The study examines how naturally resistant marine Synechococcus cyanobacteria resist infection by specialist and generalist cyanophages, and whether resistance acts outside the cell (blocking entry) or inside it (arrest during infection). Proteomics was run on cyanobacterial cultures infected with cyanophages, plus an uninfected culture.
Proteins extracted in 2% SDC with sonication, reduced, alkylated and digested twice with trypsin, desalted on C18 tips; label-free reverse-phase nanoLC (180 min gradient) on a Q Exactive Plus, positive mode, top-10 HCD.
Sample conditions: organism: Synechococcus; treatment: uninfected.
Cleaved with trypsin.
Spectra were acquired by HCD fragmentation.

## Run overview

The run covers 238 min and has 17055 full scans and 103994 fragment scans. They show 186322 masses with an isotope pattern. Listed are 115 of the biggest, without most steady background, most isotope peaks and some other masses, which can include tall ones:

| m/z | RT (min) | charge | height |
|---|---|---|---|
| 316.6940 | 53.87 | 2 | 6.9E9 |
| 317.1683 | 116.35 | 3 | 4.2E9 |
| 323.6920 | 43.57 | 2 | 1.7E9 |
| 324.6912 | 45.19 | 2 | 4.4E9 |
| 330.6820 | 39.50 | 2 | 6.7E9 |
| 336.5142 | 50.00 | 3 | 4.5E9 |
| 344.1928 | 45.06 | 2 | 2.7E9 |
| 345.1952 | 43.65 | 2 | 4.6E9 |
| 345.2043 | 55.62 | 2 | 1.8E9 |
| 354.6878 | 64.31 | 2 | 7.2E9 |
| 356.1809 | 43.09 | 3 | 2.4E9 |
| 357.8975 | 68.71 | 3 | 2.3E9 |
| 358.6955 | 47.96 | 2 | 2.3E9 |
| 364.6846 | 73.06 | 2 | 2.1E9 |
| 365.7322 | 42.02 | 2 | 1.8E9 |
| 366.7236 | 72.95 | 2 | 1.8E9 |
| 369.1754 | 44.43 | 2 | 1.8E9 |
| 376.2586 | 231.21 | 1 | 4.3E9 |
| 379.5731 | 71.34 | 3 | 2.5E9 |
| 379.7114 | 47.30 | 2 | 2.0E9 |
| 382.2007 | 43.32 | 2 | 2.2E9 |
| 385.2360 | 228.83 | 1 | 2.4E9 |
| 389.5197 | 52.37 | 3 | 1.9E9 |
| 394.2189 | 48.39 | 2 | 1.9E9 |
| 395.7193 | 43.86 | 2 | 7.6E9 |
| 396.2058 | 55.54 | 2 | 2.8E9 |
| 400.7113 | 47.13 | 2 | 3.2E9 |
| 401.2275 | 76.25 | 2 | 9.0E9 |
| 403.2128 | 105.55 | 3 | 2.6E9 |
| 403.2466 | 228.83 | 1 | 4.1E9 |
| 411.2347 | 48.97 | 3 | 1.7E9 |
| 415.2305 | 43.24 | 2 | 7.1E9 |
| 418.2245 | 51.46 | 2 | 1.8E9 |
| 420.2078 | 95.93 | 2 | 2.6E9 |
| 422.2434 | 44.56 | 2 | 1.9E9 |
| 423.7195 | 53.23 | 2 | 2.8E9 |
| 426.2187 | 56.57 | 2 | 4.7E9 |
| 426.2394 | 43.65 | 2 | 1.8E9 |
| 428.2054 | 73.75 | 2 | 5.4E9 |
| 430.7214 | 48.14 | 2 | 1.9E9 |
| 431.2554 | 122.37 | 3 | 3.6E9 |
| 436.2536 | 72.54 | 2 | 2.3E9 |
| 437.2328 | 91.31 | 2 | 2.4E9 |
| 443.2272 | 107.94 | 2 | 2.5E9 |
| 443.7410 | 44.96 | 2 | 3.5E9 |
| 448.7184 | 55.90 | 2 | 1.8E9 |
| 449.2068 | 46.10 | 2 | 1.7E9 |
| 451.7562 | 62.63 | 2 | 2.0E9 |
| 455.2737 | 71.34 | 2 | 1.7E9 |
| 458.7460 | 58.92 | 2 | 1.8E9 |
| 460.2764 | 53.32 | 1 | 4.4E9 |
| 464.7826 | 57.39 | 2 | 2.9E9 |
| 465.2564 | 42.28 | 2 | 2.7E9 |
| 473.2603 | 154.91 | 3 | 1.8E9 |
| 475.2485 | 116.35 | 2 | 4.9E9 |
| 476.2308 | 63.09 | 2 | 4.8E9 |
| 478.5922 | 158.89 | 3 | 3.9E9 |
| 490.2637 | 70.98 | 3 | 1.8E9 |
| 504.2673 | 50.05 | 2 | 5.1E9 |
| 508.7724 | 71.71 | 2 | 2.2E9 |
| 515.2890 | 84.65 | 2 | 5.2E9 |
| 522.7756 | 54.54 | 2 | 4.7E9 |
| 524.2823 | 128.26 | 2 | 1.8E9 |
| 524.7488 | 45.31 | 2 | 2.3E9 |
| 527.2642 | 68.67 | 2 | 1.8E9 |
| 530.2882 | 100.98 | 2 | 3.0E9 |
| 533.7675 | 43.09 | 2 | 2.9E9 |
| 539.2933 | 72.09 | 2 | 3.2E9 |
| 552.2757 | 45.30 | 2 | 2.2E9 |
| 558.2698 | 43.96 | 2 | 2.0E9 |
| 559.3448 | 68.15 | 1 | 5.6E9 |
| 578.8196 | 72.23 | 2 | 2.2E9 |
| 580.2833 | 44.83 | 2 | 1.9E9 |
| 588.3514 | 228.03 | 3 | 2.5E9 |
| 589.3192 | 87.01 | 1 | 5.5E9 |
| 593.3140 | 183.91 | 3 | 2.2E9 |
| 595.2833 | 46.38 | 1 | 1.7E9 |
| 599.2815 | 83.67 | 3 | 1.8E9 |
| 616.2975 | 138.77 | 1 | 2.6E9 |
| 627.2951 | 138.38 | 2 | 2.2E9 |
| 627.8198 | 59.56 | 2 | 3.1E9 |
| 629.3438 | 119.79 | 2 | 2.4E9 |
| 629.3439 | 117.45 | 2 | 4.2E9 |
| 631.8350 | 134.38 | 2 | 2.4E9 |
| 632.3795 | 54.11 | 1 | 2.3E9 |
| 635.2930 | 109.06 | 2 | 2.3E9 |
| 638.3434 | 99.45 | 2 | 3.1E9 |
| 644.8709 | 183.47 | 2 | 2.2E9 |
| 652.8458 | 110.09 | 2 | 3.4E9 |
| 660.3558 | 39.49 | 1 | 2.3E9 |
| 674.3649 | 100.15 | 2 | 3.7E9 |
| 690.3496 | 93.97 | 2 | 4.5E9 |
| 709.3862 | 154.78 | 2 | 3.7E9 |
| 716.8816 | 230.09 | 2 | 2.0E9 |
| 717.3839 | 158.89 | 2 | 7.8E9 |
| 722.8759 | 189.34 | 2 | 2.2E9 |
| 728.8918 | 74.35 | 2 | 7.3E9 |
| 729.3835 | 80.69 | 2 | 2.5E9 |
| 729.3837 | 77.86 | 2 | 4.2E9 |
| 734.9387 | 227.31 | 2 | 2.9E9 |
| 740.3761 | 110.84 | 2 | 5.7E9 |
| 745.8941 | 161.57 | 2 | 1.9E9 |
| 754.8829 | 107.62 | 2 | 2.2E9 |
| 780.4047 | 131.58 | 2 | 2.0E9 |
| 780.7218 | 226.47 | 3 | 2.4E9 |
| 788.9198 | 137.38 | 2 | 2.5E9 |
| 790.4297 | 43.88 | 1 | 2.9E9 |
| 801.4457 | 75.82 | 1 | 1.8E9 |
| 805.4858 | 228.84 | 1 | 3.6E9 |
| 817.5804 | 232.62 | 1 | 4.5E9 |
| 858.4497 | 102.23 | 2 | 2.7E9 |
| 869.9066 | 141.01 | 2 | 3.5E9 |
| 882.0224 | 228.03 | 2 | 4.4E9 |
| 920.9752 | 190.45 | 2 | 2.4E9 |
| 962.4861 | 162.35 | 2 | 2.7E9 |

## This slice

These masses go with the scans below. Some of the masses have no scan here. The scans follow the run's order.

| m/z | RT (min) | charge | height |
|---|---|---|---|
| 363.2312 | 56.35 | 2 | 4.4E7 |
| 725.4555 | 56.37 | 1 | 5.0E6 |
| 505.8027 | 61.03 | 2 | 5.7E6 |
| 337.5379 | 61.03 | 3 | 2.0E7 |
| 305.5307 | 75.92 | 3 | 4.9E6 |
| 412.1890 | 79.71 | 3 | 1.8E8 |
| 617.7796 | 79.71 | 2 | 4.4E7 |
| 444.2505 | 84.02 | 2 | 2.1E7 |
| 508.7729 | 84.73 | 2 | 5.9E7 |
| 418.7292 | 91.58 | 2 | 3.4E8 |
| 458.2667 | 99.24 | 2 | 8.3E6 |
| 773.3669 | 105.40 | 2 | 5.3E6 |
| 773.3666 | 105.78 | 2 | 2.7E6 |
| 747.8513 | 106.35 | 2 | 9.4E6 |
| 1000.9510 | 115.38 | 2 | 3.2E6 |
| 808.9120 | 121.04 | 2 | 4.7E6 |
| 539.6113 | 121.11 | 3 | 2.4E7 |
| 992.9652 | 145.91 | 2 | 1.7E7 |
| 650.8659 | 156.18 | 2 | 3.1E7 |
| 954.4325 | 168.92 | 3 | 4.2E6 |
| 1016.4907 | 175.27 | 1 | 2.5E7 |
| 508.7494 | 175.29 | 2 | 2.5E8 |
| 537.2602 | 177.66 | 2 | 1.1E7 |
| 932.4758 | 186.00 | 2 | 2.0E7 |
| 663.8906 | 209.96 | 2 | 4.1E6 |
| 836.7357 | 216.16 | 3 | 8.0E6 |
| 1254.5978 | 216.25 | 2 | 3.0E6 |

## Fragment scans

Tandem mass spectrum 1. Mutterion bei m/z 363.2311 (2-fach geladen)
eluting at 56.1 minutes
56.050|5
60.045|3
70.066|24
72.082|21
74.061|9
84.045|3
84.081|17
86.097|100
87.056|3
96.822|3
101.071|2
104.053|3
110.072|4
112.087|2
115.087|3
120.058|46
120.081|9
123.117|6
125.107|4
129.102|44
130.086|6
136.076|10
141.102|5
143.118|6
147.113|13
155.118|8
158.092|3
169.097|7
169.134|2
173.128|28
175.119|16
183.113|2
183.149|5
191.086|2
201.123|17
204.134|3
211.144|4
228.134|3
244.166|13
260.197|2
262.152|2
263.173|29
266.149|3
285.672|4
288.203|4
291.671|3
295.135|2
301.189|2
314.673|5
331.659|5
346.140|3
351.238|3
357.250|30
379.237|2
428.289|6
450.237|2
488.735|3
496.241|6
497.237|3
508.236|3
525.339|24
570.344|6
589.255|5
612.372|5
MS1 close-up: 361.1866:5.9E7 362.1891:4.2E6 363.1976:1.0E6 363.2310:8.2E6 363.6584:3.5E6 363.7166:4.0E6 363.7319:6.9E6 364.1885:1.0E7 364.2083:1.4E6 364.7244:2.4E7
Assignments: 86.097 imm. L/I; 129.102 y1-18; 357.250 y3; 263.173 y5(2+); 173.128 a2; 70.066 imm. P; 525.339 y5; 201.123 b2; 84.081 imm. K-17; 147.113 y1; 169.097 int. PA; 130.086 y1-17; 428.289 y4; 141.102 int. PA-28; 183.149 int. PI-28; 612.372 y6; 211.144 int. PI; 266.149 int. PAP; 60.045 imm. S; 379.237 int. PAPI; 183.113 b2-18; 260.197 y2
Ranked matches:
#1 LSPAPIK (99%)

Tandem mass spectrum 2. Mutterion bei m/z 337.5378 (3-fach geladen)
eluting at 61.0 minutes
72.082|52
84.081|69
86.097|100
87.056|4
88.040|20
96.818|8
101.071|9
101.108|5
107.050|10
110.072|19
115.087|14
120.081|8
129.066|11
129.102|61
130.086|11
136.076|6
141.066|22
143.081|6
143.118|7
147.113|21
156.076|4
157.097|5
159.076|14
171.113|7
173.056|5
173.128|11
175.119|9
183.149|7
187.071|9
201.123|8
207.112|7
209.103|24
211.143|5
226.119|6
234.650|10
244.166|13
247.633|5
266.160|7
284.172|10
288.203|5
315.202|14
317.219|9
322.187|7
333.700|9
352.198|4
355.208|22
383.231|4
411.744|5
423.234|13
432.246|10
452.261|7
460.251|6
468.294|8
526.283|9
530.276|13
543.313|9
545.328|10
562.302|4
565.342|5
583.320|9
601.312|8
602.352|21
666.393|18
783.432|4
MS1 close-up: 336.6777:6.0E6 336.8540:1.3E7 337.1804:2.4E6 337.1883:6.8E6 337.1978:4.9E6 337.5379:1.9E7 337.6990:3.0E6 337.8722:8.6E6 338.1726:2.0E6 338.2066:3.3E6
Assignments: 86.097 imm. L/I; 84.081 imm. K-17; 129.102 y1-18; 72.082 imm. V; 355.208 y3; 147.113 y1; 88.040 imm. D; 110.072 imm. H; 315.202 b3; 130.086 y1-17; 234.650 y4(2+); 284.172 y2; 583.320 y5; 526.283 b5-17; 543.313 b5; 468.294 y4; 266.160 y2-18; 322.187 int. LAH; 211.143 b2-17; 101.108 a1; 783.432 y7
Ranked matches:
#1 KVSLDLAHK (99%)

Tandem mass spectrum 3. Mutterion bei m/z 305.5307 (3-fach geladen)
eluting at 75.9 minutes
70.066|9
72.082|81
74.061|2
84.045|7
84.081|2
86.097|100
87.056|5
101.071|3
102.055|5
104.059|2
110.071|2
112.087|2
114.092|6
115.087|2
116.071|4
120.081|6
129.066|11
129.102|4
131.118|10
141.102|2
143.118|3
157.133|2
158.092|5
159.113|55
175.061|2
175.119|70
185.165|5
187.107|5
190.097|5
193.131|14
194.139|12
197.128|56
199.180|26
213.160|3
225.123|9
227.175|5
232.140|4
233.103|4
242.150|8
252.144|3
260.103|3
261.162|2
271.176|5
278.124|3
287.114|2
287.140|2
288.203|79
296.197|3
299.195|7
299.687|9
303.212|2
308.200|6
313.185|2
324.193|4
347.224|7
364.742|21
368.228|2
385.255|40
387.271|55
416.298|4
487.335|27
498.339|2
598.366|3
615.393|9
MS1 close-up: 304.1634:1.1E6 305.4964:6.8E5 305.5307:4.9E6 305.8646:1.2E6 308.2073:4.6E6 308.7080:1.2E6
Assignments: 86.097 imm. L/I; 72.082 imm. V; 175.119 y1; 159.113 a2; 487.335 y4; 364.742 y6(2+); 299.687 y5-17(2+); 615.393 y5; 242.150 int. LQ; 84.045 imm. Q-17; 308.200 y5(2+); 185.165 int. VL-28; 187.107 b2; 158.092 y1-17; 416.298 y3; 213.160 int. VL; 598.366 y5-17; 101.071 imm. Q; 112.087 imm. R-17; 313.185 int. LQA; 84.081 imm. K-17; 303.212 y2
Ranked matches:
#1 SVLQALKR (99%)

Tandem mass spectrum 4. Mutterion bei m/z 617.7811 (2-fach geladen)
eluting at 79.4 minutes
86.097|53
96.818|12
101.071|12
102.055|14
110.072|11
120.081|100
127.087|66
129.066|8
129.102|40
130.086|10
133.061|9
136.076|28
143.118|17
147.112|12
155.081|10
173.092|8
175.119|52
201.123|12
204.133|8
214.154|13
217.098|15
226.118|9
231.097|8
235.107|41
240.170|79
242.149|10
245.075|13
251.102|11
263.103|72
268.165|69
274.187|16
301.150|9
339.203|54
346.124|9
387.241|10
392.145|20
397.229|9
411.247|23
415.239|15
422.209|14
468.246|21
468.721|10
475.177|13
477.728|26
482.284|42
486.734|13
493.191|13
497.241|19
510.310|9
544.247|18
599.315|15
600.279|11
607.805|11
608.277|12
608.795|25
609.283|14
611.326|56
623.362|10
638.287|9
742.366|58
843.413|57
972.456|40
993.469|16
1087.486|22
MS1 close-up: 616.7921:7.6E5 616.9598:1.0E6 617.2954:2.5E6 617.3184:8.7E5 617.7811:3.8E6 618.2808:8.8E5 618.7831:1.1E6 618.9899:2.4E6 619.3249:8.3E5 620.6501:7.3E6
Assignments: 120.081 imm. F; 263.103 b2; 742.366 y6; 843.413 y7; 611.326 y5; 175.119 y1; 482.284 y4; 235.107 a2; 972.456 y8; 477.728 y8-18(2+); 411.247 y3; 1087.486 y9; 392.145 b3; 544.247 y9(2+); 274.187 y2; 102.055 imm. E; 422.209 y7(2+); 486.734 y8(2+); 493.191 b4; 475.177 b4-18; 245.075 int. DE; 110.072 imm. H; 346.124 int. DET; 231.097 int. ET
Ranked matches:
#1 FDETMEAHVR (99%)

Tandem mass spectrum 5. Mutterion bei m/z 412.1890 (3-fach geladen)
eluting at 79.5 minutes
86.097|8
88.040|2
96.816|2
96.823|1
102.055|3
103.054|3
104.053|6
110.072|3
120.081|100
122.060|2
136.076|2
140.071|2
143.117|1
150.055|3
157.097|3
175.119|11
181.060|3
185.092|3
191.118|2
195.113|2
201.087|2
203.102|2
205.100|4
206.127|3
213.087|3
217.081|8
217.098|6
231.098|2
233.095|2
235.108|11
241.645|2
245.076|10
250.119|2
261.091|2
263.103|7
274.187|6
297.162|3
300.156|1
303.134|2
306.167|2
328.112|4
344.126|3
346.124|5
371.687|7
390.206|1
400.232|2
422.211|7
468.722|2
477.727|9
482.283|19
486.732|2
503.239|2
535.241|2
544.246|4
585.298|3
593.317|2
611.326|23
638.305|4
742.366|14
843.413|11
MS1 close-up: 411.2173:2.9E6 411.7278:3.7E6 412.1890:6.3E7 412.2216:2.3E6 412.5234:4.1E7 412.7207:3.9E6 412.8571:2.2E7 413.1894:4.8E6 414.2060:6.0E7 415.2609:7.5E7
The same neutral mass as scan 4, at another charge and at about the same time. The peaks in common include scan 4's y2, y4, y5, y6, y7, y7(2+), y8(2+) and y9(2+).
Assignments: 120.081 imm. F; 611.326 y5; 482.283 y4; 742.366 y6; 175.119 y1; 843.413 y7; 235.108 a2; 245.076 int. DE; 477.727 y8-18(2+); 217.081 int. DE-28; 263.103 b2; 422.211 y7(2+); 371.687 y6(2+); 104.053 imm. M; 274.187 y2; 346.124 int. DET; 205.100 int. TM-28; 544.246 y9(2+); 328.112 int. DET-18; 102.055 imm. E; 213.087 int. ET-18; 110.072 imm. H; 297.162 y5-18(2+); 206.127 y3(2+); 241.645 y4(2+); 535.241 y9-18(2+); 233.095 int. TM; 593.317 y5-18; 306.167 y5(2+); 261.091 int. ME; 231.098 int. ET; 201.087 int. EA; 486.732 y8(2+); 203.102 int. ET-28; 88.040 imm. D
Ranked matches:
#1 FDETMEAHVR (99%)

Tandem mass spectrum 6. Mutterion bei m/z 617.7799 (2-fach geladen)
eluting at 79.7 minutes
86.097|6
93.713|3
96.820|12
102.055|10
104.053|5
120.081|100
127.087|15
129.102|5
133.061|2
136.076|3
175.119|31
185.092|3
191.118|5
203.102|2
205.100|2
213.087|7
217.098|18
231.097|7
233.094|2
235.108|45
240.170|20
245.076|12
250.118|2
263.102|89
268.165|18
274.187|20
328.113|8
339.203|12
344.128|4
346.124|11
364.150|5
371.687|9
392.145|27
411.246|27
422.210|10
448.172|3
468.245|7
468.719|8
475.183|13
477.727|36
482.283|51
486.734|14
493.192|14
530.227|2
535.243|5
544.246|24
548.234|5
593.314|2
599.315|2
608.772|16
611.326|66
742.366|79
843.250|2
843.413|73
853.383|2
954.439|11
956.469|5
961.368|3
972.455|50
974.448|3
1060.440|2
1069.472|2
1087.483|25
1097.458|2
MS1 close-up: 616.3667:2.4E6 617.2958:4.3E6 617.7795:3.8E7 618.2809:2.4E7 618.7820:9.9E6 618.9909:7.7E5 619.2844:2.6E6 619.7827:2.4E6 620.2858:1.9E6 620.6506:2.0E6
The same neutral mass as scan 5, at another charge and at about the same time. Recurring here: that scan's y4, y5, y6, y6(2+), y7, y7(2+), y8(2+) and y9(2+).
Assignments: 120.081 imm. F; 263.102 b2; 742.366 y6; 843.413 y7; 611.326 y5; 482.283 y4; 972.455 y8; 235.108 a2; 477.727 y8-18(2+); 175.119 y1; 411.246 y3; 392.145 b3; 1087.483 y9; 544.246 y9(2+); 274.187 y2; 608.772 precursor-18(2+); 486.734 y8(2+); 493.192 b4; 475.183 b4-18; 245.076 int. DE; 954.439 y8-18; 346.124 int. DET; 102.055 imm. E; 422.210 y7(2+); 371.687 y6(2+); 328.113 int. DET-18; 213.087 int. ET-18; 231.097 int. ET; 535.243 y9-18(2+); 104.053 imm. M; 364.150 a3; 961.368 b8; 1069.472 y9-18; 205.100 int. TM-28; 233.094 int. TM; 203.102 int. ET-28; 593.314 y5-18; 1060.440 b9
Ranked matches:
#1 FDETMEAHVR (99%)

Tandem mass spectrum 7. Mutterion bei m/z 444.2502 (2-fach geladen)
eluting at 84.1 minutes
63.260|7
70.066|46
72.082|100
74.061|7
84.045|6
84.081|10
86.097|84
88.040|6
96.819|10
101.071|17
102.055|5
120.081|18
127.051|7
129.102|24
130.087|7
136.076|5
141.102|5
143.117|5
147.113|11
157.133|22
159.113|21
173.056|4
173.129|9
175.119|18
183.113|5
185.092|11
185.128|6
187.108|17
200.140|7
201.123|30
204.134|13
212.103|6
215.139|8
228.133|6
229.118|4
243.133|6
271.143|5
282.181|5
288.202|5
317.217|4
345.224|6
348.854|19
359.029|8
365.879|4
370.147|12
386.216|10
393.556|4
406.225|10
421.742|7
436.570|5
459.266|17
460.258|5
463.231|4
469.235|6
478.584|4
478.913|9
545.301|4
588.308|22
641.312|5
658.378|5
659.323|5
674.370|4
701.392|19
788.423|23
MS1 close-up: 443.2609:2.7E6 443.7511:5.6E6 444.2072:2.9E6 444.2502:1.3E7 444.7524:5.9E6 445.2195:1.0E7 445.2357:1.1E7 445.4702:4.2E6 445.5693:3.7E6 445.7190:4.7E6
Assignments: 72.082 imm. V; 86.097 imm. L/I; 201.123 int. SL; 788.423 y7; 588.308 y5; 159.113 a2; 701.392 y6; 175.119 y1; 459.266 y4; 187.108 b2; 173.129 int. SL-28; 215.139 int. LE-28; 84.045 imm. E-18; 345.224 y3; 243.133 int. LE; 282.181 b3-18; 183.113 int. SL-18; 288.202 y2; 102.055 imm. E
Ranked matches:
#1 VSLENGLR (99%)

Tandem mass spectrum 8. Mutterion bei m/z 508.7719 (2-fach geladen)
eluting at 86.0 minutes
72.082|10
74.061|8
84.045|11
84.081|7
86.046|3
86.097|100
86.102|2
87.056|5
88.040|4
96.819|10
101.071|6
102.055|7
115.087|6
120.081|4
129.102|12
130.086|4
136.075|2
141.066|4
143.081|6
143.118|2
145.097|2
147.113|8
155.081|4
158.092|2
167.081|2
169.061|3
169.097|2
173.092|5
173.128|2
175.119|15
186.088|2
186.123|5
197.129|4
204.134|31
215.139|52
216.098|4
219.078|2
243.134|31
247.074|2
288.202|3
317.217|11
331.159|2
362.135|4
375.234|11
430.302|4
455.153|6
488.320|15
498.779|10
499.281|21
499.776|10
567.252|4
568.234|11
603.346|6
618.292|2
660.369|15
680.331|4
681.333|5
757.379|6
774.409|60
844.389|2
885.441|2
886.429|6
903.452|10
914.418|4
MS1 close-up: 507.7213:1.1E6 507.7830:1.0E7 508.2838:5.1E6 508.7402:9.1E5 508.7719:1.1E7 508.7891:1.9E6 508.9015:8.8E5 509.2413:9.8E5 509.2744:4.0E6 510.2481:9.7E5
Assignments: 86.097 imm. L/I; 774.409 y7; 215.139 a2; 243.134 b2; 660.369 y6; 488.320 y4; 175.119 y1; 375.234 y3; 84.045 imm. E-18; 903.452 y8; 102.055 imm. E; 886.429 y8-17; 757.379 y7-17; 603.346 y5; 87.056 imm. N; 88.040 imm. D; 288.202 y2; 158.092 y1-17; 885.441 y8-18
Ranked matches:
#1 LENGDISLR (99%)

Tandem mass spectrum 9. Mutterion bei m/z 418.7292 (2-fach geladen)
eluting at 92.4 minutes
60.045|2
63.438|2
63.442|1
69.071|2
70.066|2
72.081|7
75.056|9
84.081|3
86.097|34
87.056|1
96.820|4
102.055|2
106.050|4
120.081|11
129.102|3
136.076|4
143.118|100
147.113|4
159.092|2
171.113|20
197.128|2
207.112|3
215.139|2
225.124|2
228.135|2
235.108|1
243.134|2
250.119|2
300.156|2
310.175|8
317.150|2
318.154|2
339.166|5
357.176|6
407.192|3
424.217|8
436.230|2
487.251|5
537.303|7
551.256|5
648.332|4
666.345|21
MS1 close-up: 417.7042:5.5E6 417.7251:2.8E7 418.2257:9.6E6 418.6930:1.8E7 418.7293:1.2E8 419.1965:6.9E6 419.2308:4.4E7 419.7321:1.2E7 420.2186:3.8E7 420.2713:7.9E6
Assignments: 143.118 a2; 86.097 imm. L/I; 666.345 y5; 171.113 b2; 310.175 y2; 424.217 y3; 537.303 y4; 357.176 int. ELN; 339.166 int. ELN-18; 648.332 y5-18; 147.113 y1; 136.076 imm. Y; 129.102 y1-18; 407.192 y3-17; 84.081 imm. K-17; 225.124 int. IE-18; 215.139 int. IE-28; 102.055 imm. E; 228.135 int. LN; 300.156 b3; 243.134 int. IE; 87.056 imm. N
Ranked matches:
#1 GIELNYK (99%)

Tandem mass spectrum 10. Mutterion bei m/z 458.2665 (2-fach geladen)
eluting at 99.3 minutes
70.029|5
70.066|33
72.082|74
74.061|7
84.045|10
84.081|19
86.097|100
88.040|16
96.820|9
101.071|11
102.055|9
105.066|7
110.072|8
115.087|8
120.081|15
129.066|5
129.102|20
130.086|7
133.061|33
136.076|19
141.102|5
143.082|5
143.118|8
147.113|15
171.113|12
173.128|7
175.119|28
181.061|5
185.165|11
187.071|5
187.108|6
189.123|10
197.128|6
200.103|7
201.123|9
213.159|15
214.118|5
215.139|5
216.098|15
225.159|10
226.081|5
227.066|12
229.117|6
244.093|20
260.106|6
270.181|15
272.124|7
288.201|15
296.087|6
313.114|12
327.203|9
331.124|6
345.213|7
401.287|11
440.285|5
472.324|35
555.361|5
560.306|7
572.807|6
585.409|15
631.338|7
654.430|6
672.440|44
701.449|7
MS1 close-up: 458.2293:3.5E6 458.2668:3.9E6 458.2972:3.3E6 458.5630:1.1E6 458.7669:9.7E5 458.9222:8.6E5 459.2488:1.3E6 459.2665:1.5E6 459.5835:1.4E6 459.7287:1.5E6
Assignments: 86.097 imm. L/I; 672.440 y6; 472.324 y4; 175.119 y1; 244.093 b2; 88.040 a1; 216.098 a2; 288.201 y2; 585.409 y5; 227.066 b2-17; 313.114 b3-18; 101.071 imm. Q; 401.287 y3; 84.045 imm. Q-17; 654.430 y6-18; 331.124 b3; 226.081 b2-18
Ranked matches:
#1 DQSIAIIR (99%)

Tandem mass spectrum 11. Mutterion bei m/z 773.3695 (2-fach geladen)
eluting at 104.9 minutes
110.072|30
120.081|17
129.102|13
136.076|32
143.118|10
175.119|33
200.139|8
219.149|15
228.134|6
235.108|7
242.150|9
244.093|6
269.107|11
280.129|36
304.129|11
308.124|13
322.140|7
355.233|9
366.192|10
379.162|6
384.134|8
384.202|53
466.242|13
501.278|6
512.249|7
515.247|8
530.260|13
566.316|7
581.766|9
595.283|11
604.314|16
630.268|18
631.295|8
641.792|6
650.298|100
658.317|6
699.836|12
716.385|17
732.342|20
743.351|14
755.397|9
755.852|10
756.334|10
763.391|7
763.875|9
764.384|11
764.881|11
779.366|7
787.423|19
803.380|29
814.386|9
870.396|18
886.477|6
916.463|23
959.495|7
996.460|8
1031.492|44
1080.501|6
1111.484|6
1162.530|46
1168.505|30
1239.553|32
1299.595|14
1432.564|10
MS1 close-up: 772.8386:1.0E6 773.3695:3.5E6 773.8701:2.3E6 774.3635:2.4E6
Assignments: 650.298 y10(2+); 384.202 b3; 1162.530 y9; 1031.492 y8; 175.119 y1; 136.076 imm. Y; 110.072 imm. H; 803.380 y6; 916.463 y7; 732.342 y5; 630.268 b5; 120.081 imm. F; 219.149 a2; 1299.595 y10; 743.351 b6; 466.242 y3; 699.836 y11(2+); 595.283 y4; 269.107 int. HM; 366.192 b3-18; 581.766 y9(2+); 814.386 b7; 515.247 b4; 384.134 int. HMD; 641.792 y10-17(2+); 1080.501 b9
Ranked matches:
#1 FVHMDIAHEYQR (99%)

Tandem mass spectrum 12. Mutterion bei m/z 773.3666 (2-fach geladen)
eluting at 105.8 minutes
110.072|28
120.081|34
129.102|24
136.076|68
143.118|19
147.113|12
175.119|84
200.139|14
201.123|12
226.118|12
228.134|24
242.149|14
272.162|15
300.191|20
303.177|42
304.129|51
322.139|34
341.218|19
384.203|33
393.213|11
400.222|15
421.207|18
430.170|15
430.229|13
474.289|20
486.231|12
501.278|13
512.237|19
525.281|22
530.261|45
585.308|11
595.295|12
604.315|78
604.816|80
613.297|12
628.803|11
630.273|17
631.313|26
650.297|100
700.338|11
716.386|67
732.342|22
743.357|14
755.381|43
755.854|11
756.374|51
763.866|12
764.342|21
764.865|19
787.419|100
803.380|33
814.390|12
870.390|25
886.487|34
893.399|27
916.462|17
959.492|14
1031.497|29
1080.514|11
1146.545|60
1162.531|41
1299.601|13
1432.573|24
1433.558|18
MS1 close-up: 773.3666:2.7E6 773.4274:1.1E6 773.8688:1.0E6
Same precursor as scan 11. Shared peaks include that scan's y1, y5, y6, y7, y8, y9, y10 and y10(2+).
Assignments: 650.297 y10(2+); 175.119 y1; 136.076 imm. Y; 303.177 y2; 1162.531 y9; 120.081 imm. F; 384.203 b3; 803.380 y6; 1031.497 y8; 110.072 imm. H; 732.342 y5; 630.273 b5; 916.462 y7; 430.170 int. HEY; 743.357 b6; 1299.601 y10; 814.390 b7
Ranked matches:
#1 FVHMDIAHEYQR (99%)

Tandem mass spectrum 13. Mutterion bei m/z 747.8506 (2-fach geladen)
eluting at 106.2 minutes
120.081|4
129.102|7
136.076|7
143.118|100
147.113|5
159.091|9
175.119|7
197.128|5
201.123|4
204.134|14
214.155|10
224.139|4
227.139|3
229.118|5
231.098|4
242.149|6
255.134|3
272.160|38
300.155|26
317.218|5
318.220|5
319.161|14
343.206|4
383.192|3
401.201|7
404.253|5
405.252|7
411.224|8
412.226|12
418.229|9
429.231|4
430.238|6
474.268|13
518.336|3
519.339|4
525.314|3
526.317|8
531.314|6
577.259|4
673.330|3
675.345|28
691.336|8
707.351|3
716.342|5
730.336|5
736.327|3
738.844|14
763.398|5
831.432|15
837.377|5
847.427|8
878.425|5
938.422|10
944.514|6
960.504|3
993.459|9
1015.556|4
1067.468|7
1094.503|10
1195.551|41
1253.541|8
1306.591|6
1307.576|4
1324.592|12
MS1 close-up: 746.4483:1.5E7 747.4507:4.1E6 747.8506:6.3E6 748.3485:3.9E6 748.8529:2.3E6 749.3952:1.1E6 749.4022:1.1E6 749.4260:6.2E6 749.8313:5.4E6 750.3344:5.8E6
Assignments: 738.844 precursor-18(2+); 474.268 y4; 214.155 a2; 938.422 y8; 159.091 imm. W; 1253.541 y10; 1067.468 y9; 175.119 y1; 242.149 b2; 837.377 y7; 224.139 b2-18; 736.327 y6
Ranked matches:
#1 QLWETTM(ox)DPTTR (99%)

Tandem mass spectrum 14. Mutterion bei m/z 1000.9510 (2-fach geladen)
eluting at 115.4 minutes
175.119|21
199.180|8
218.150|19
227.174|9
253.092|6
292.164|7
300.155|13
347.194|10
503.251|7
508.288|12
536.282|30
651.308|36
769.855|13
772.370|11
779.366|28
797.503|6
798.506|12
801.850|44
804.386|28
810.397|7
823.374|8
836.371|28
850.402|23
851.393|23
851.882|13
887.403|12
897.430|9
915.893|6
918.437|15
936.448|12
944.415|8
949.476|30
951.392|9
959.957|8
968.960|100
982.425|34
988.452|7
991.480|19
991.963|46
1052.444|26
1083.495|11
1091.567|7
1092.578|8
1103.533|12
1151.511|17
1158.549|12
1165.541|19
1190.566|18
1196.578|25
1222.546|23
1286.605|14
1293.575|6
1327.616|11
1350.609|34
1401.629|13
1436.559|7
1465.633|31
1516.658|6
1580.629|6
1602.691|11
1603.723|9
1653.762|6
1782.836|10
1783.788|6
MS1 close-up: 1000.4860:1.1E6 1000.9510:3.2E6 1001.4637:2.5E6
Assignments: 968.960 precursor-64(2+); 991.963 precursor-18(2+); 801.850 y14(2+); 651.308 b6; 1350.609 y12; 1465.633 y13; 949.476 b10; 536.282 b5; 779.366 b8; 836.371 y6; 1052.444 y8; 1222.546 y10; 851.393 y15(2+); 850.402 b9; 175.119 y1; 1165.541 b12; 1151.511 y9; 1286.605 y12-64; 300.155 b3; 769.855 y14-64(2+); 1401.629 y13-64; 508.288 a5; 887.403 y7-64; 1158.549 y10-64; 772.370 y6-64; 1602.691 y14; 951.392 y7; 944.415 y17(2+); 503.251 y4; 253.092 int. HD; 1293.575 y11; 915.893 y16(2+)
Ranked matches:
#1 IGEVHDGAAVTDWM(ox)AQER (80%)
#2 IGEVHDGAAVTDW(ox)MAQER (10%)
The site of the modification is ambiguous.

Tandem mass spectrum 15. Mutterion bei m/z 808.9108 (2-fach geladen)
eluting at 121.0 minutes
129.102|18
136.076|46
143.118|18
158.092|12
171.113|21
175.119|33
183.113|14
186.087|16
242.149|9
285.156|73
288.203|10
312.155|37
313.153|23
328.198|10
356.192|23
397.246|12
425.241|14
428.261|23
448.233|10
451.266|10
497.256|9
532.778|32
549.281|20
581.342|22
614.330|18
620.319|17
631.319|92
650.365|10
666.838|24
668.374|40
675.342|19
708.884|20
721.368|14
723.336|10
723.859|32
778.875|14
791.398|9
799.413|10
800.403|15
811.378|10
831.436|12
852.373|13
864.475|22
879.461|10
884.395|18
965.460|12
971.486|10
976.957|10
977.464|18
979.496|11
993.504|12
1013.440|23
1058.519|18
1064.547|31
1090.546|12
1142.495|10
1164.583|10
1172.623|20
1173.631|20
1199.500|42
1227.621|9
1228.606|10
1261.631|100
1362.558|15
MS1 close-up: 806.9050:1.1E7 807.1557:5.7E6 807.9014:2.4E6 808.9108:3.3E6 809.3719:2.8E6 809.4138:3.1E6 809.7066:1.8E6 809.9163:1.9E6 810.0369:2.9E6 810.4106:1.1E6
Assignments: 1261.631 y10; 631.319 y10(2+); 285.156 b3; 136.076 imm. Y; 175.119 y1; 723.859 y12(2+); 666.838 y11(2+); 356.192 b4; 864.475 y6; 171.113 b2; 549.281 b6-18; 614.330 y4; 143.118 a2; 620.319 b7-18; 186.087 int. NA; 800.403 precursor-17(2+); 158.092 y1-17; 979.496 y7; 1164.583 y9; 451.266 y3; 328.198 a4
Ranked matches:
#1 AVNAPNADHIYLYR (99%)

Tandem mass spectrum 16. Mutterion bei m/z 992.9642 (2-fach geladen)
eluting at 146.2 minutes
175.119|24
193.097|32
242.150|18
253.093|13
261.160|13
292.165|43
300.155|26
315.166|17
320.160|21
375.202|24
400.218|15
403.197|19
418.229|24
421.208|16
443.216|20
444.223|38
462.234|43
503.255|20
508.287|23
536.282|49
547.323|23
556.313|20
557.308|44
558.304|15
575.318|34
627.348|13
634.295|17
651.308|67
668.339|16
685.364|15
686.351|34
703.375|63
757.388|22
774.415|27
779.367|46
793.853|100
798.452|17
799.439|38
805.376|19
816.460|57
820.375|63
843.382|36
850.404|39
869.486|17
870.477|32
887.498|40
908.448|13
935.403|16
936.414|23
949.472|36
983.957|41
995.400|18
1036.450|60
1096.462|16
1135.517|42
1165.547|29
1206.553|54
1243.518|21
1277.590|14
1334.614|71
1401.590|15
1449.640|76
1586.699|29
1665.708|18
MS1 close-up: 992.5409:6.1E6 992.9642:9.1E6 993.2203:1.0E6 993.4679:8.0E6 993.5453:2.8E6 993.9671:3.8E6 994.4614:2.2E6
Assignments: 793.853 y14(2+); 1449.640 y13; 1334.614 y12; 651.308 b6; 820.375 y6; 1036.450 y8; 1206.553 y10; 536.282 b5; 779.367 b8; 1135.517 y9; 983.957 precursor-18(2+); 850.404 b9; 949.472 b10; 843.382 y15(2+); 1165.547 b12; 1586.699 y14; 300.155 b3; 175.119 y1; 508.287 a5; 936.414 y17(2+); 503.255 y4; 242.150 int. AAV; 634.295 y5; 935.403 y7; 1277.590 y11; 253.093 int. HD
Ranked matches:
#1 IGEVHDGAAVTDWMAQER (99%)

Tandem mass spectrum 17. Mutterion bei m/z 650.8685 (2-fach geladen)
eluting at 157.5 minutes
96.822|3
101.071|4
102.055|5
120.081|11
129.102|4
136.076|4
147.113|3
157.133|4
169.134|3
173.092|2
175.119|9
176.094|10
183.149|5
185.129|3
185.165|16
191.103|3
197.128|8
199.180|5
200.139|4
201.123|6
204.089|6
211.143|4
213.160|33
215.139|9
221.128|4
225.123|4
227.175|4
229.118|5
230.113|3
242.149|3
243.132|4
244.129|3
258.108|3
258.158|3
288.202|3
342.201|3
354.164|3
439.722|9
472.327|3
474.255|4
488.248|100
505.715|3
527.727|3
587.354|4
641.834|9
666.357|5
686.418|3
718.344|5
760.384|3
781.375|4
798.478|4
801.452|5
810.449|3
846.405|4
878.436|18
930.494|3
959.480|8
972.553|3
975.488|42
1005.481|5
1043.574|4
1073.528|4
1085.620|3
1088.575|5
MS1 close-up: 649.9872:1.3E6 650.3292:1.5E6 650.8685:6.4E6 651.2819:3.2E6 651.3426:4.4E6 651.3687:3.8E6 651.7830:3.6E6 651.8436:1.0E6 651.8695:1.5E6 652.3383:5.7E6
Assignments: 488.248 y9(2+); 975.488 y9; 213.160 b2; 878.436 y8; 185.165 a2; 439.722 y8(2+); 175.119 y1; 201.123 int. DL-28; 229.118 int. DL; 666.357 y6; 1088.575 y10; 183.149 int. IP-28; 136.076 imm. Y; 211.143 int. IP; 157.133 int. LA-28; 185.129 int. LA
Ranked matches:
#1 LVIPPDLAYGSR (99%)

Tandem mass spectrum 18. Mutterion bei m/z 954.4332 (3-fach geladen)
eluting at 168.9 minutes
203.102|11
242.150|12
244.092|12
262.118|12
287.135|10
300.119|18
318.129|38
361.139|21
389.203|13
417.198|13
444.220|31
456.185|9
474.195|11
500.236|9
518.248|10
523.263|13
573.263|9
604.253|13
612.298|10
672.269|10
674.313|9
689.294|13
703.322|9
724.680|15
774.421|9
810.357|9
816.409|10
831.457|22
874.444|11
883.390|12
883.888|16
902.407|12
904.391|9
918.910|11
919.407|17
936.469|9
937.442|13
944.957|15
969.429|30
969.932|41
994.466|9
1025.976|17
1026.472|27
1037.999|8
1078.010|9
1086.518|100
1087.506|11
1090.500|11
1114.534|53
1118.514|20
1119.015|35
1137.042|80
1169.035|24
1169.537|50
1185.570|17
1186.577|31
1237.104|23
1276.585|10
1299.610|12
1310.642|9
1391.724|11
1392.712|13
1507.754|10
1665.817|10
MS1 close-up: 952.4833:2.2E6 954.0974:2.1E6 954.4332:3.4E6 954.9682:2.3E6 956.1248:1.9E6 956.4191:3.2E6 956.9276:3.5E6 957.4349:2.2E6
Assignments: nothing assigned
Ranked matches: no peptide assigned

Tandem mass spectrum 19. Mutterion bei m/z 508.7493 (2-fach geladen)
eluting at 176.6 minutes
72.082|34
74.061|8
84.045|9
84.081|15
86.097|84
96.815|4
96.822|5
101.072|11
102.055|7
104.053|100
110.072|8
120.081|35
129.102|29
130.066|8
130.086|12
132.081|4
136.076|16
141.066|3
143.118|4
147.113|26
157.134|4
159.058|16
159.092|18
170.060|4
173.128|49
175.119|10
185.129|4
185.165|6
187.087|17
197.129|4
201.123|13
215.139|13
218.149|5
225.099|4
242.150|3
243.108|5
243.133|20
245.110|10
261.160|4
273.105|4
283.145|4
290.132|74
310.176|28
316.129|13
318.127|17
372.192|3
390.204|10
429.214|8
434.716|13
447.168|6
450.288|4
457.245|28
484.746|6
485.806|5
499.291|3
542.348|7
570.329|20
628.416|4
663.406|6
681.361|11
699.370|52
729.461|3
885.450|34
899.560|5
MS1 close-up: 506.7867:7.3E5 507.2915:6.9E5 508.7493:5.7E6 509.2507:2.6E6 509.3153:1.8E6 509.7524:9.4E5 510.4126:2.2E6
Assignments: 104.053 imm. M; 86.097 imm. L/I; 290.132 a2; 699.370 y5; 120.081 imm. F; 885.450 y6; 129.102 y1-18; 310.176 y2; 457.245 y3; 147.113 y1; 243.133 int. EI; 570.329 y4; 159.092 imm. W; 318.127 b2; 136.076 imm. Y; 84.081 imm. K-17; 215.139 int. EI-28; 434.716 y6-17(2+); 316.129 int. WE; 130.086 y1-17; 681.361 y5-18; 390.204 int. EIF; 84.045 imm. E-18; 429.214 int. WEI; 102.055 imm. E; 447.168 b3; 261.160 int. IF; 372.192 int. EIF-18
Ranked matches:
#1 MWEIFYK (99%)

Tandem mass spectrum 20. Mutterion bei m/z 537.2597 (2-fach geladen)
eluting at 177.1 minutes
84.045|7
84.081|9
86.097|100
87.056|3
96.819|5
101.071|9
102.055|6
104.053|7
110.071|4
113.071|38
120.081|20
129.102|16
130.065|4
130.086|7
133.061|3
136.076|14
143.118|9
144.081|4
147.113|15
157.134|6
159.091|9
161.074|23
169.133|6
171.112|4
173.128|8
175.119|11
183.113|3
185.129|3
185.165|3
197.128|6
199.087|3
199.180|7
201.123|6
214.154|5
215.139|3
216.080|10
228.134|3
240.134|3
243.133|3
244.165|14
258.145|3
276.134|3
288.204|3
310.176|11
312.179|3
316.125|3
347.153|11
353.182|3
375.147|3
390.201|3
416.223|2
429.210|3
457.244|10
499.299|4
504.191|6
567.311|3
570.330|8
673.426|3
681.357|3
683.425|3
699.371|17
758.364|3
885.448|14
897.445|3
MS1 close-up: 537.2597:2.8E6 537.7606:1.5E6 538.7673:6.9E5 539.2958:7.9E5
Relative to scan 19, the neutral mass is about 57.02 Da heavier. The peaks in common include scan 19's y1, y2, y3, y4, y5 and y6. Moved by the same mass: that scan's b2 to 375.147, b3 to 504.191.
Assignments: 86.097 imm. L/I; 161.074 a1; 120.081 imm. F; 699.371 y5; 129.102 y1-18; 147.113 y1; 136.076 imm. Y; 885.448 y6; 347.153 a2; 310.176 y2; 457.244 y3; 84.081 imm. K-17; 159.091 imm. W; 570.330 y4; 104.053 imm. M; 130.086 y1-17; 84.045 imm. E-18; 102.055 imm. E; 504.191 b3; 390.201 int. EIF; 243.133 int. EI; 375.147 b2; 681.357 y5-18; 429.210 int. WEI; 215.139 int. EI-28
Ranked matches:
#1 (cam)-MWEIFYK (85%)
#2 M(cam)WEIFYK (5%)
The site of the modification is ambiguous.

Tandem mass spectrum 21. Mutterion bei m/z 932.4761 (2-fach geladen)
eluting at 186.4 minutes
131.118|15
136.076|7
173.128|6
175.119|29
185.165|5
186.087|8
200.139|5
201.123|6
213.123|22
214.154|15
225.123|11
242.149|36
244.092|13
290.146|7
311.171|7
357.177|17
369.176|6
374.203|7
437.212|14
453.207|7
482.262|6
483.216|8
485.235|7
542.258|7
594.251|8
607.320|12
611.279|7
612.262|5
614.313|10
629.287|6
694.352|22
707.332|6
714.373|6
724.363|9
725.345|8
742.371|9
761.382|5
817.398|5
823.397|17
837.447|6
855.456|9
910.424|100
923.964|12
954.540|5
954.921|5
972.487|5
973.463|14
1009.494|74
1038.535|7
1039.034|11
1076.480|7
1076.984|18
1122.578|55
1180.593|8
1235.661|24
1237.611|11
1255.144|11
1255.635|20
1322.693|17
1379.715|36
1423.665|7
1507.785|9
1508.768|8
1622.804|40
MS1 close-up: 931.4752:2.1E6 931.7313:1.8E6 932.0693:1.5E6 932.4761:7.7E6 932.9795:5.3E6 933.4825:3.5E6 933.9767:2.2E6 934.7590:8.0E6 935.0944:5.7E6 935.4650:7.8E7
Assignments: 910.424 y8; 1009.494 y9; 1122.578 y10; 1622.804 y15; 242.149 b2; 1379.715 y13; 175.119 y1; 1235.661 y11; 694.352 y6; 357.177 b3; 823.397 y7; 1322.693 y12; 214.154 a2; 437.212 y3; 244.092 int. QD; 923.964 precursor-17(2+); 607.320 y5; 225.123 b2-17; 1507.785 y14; 742.371 b7; 855.456 b8; 724.363 b7-18; 725.345 b7-17; 186.087 int. QG; 485.235 b4; 542.258 b5; 611.279 b6-18; 290.146 y2; 837.447 b8-18; 201.123 int. SL; 629.287 b6; 173.128 int. SL-28; 714.373 a7; 612.262 b6-17
Ranked matches:
#1 LQDQGSLLVSESGLFDR (99%)

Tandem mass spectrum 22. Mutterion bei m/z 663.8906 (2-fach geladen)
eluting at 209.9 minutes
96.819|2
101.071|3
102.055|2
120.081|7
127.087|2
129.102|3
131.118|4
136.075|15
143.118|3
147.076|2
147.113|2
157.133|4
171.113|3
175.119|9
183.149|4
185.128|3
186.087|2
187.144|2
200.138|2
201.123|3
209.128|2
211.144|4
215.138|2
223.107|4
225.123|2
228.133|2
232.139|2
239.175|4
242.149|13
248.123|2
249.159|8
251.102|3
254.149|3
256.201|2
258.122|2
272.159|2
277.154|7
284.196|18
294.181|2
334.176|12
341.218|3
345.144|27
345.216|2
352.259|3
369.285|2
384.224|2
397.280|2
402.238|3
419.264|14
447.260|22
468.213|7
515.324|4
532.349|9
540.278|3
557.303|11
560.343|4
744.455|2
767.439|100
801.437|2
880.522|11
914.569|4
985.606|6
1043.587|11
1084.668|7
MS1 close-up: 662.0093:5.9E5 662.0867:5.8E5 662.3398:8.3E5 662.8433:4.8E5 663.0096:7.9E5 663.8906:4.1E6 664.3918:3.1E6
Assignments: 767.439 y7; 447.260 b4; 284.196 b3; 136.075 imm. Y; 419.264 a4; 334.176 int. GIY; 557.303 y5; 880.522 y8; 1043.587 y9; 532.349 a5; 175.119 y1; 249.159 int. IY-28; 277.154 int. IY; 211.144 int. IP; 183.149 int. IP-28; 560.343 b5; 171.113 b2; 540.278 y5-17; 143.118 a2; 384.224 y7(2+); 256.201 a3
Ranked matches:
#1 LGIYIPIPGIDR (99%)

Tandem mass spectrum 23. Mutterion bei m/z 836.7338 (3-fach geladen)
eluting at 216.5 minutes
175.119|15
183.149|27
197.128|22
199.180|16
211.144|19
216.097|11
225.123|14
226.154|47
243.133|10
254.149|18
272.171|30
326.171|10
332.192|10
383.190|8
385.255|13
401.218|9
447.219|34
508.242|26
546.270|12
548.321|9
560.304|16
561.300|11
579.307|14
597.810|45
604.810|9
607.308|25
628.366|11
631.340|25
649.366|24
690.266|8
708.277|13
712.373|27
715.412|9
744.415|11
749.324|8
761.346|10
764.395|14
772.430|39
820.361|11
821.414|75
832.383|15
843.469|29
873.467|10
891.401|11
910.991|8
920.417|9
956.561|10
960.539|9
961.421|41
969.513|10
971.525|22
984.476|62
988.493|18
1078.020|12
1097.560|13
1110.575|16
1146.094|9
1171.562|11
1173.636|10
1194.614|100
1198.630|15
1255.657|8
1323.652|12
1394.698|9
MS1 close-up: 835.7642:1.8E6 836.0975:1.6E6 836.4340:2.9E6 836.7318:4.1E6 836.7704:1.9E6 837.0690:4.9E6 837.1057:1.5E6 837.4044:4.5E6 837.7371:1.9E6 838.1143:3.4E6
Assignments: 1194.614 y10; 821.414 y7; 984.476 y8; 597.810 y10(2+); 272.171 y2; 183.149 int. PL-28; 508.242 b5; 607.308 b6; 649.366 y5; 197.128 a2; 211.144 int. PL; 254.149 int. PGV; 175.119 y1; 764.395 y6; 225.123 b2; 385.255 y3; 1097.560 y9; 1323.652 y11; 1078.020 y20(2+); 243.133 int. LE; 326.171 a3; 1394.698 y12; 548.321 y4; 401.218 int. PGVF; 383.190 int. EPGV
Ranked matches:
#1 (pyro)-QLEPGVFSGSEAEPLYGDTYLPR (99%)

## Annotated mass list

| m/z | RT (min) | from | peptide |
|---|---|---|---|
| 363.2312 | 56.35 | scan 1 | LSPAPIK |
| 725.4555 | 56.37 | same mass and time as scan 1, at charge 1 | LSPAPIK |
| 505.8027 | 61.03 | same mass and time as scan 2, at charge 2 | KVSLDLAHK |
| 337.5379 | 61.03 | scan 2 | KVSLDLAHK |
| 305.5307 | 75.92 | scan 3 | SVLQALKR |
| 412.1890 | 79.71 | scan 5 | FDETMEAHVR |
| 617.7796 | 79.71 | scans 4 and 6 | FDETMEAHVR |
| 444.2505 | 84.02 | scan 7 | VSLENGLR |
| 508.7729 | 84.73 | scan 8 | LENGDISLR |
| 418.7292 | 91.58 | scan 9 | GIELNYK |
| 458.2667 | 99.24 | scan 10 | DQSIAIIR |
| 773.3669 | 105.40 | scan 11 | FVHMDIAHEYQR |
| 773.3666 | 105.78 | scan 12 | FVHMDIAHEYQR |
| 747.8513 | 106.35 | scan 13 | QLWETTM(ox)DPTTR |
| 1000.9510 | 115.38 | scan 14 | IGEVHDGAAVTDWM(ox)AQER (site uncertain) |
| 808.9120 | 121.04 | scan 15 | AVNAPNADHIYLYR |
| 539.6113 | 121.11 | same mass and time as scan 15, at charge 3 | AVNAPNADHIYLYR |
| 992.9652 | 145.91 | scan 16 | IGEVHDGAAVTDWMAQER |
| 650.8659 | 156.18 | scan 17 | LVIPPDLAYGSR |
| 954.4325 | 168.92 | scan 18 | not assigned |
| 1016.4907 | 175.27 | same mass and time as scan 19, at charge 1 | MWEIFYK |
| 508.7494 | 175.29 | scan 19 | MWEIFYK |
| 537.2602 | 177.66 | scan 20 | (cam)-MWEIFYK (site uncertain) |
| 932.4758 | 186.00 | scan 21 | LQDQGSLLVSESGLFDR |
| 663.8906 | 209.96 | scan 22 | LGIYIPIPGIDR |
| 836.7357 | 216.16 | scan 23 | (pyro)-QLEPGVFSGSEAEPLYGDTYLPR |
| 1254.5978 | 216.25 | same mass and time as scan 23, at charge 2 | (pyro)-QLEPGVFSGSEAEPLYGDTYLPR |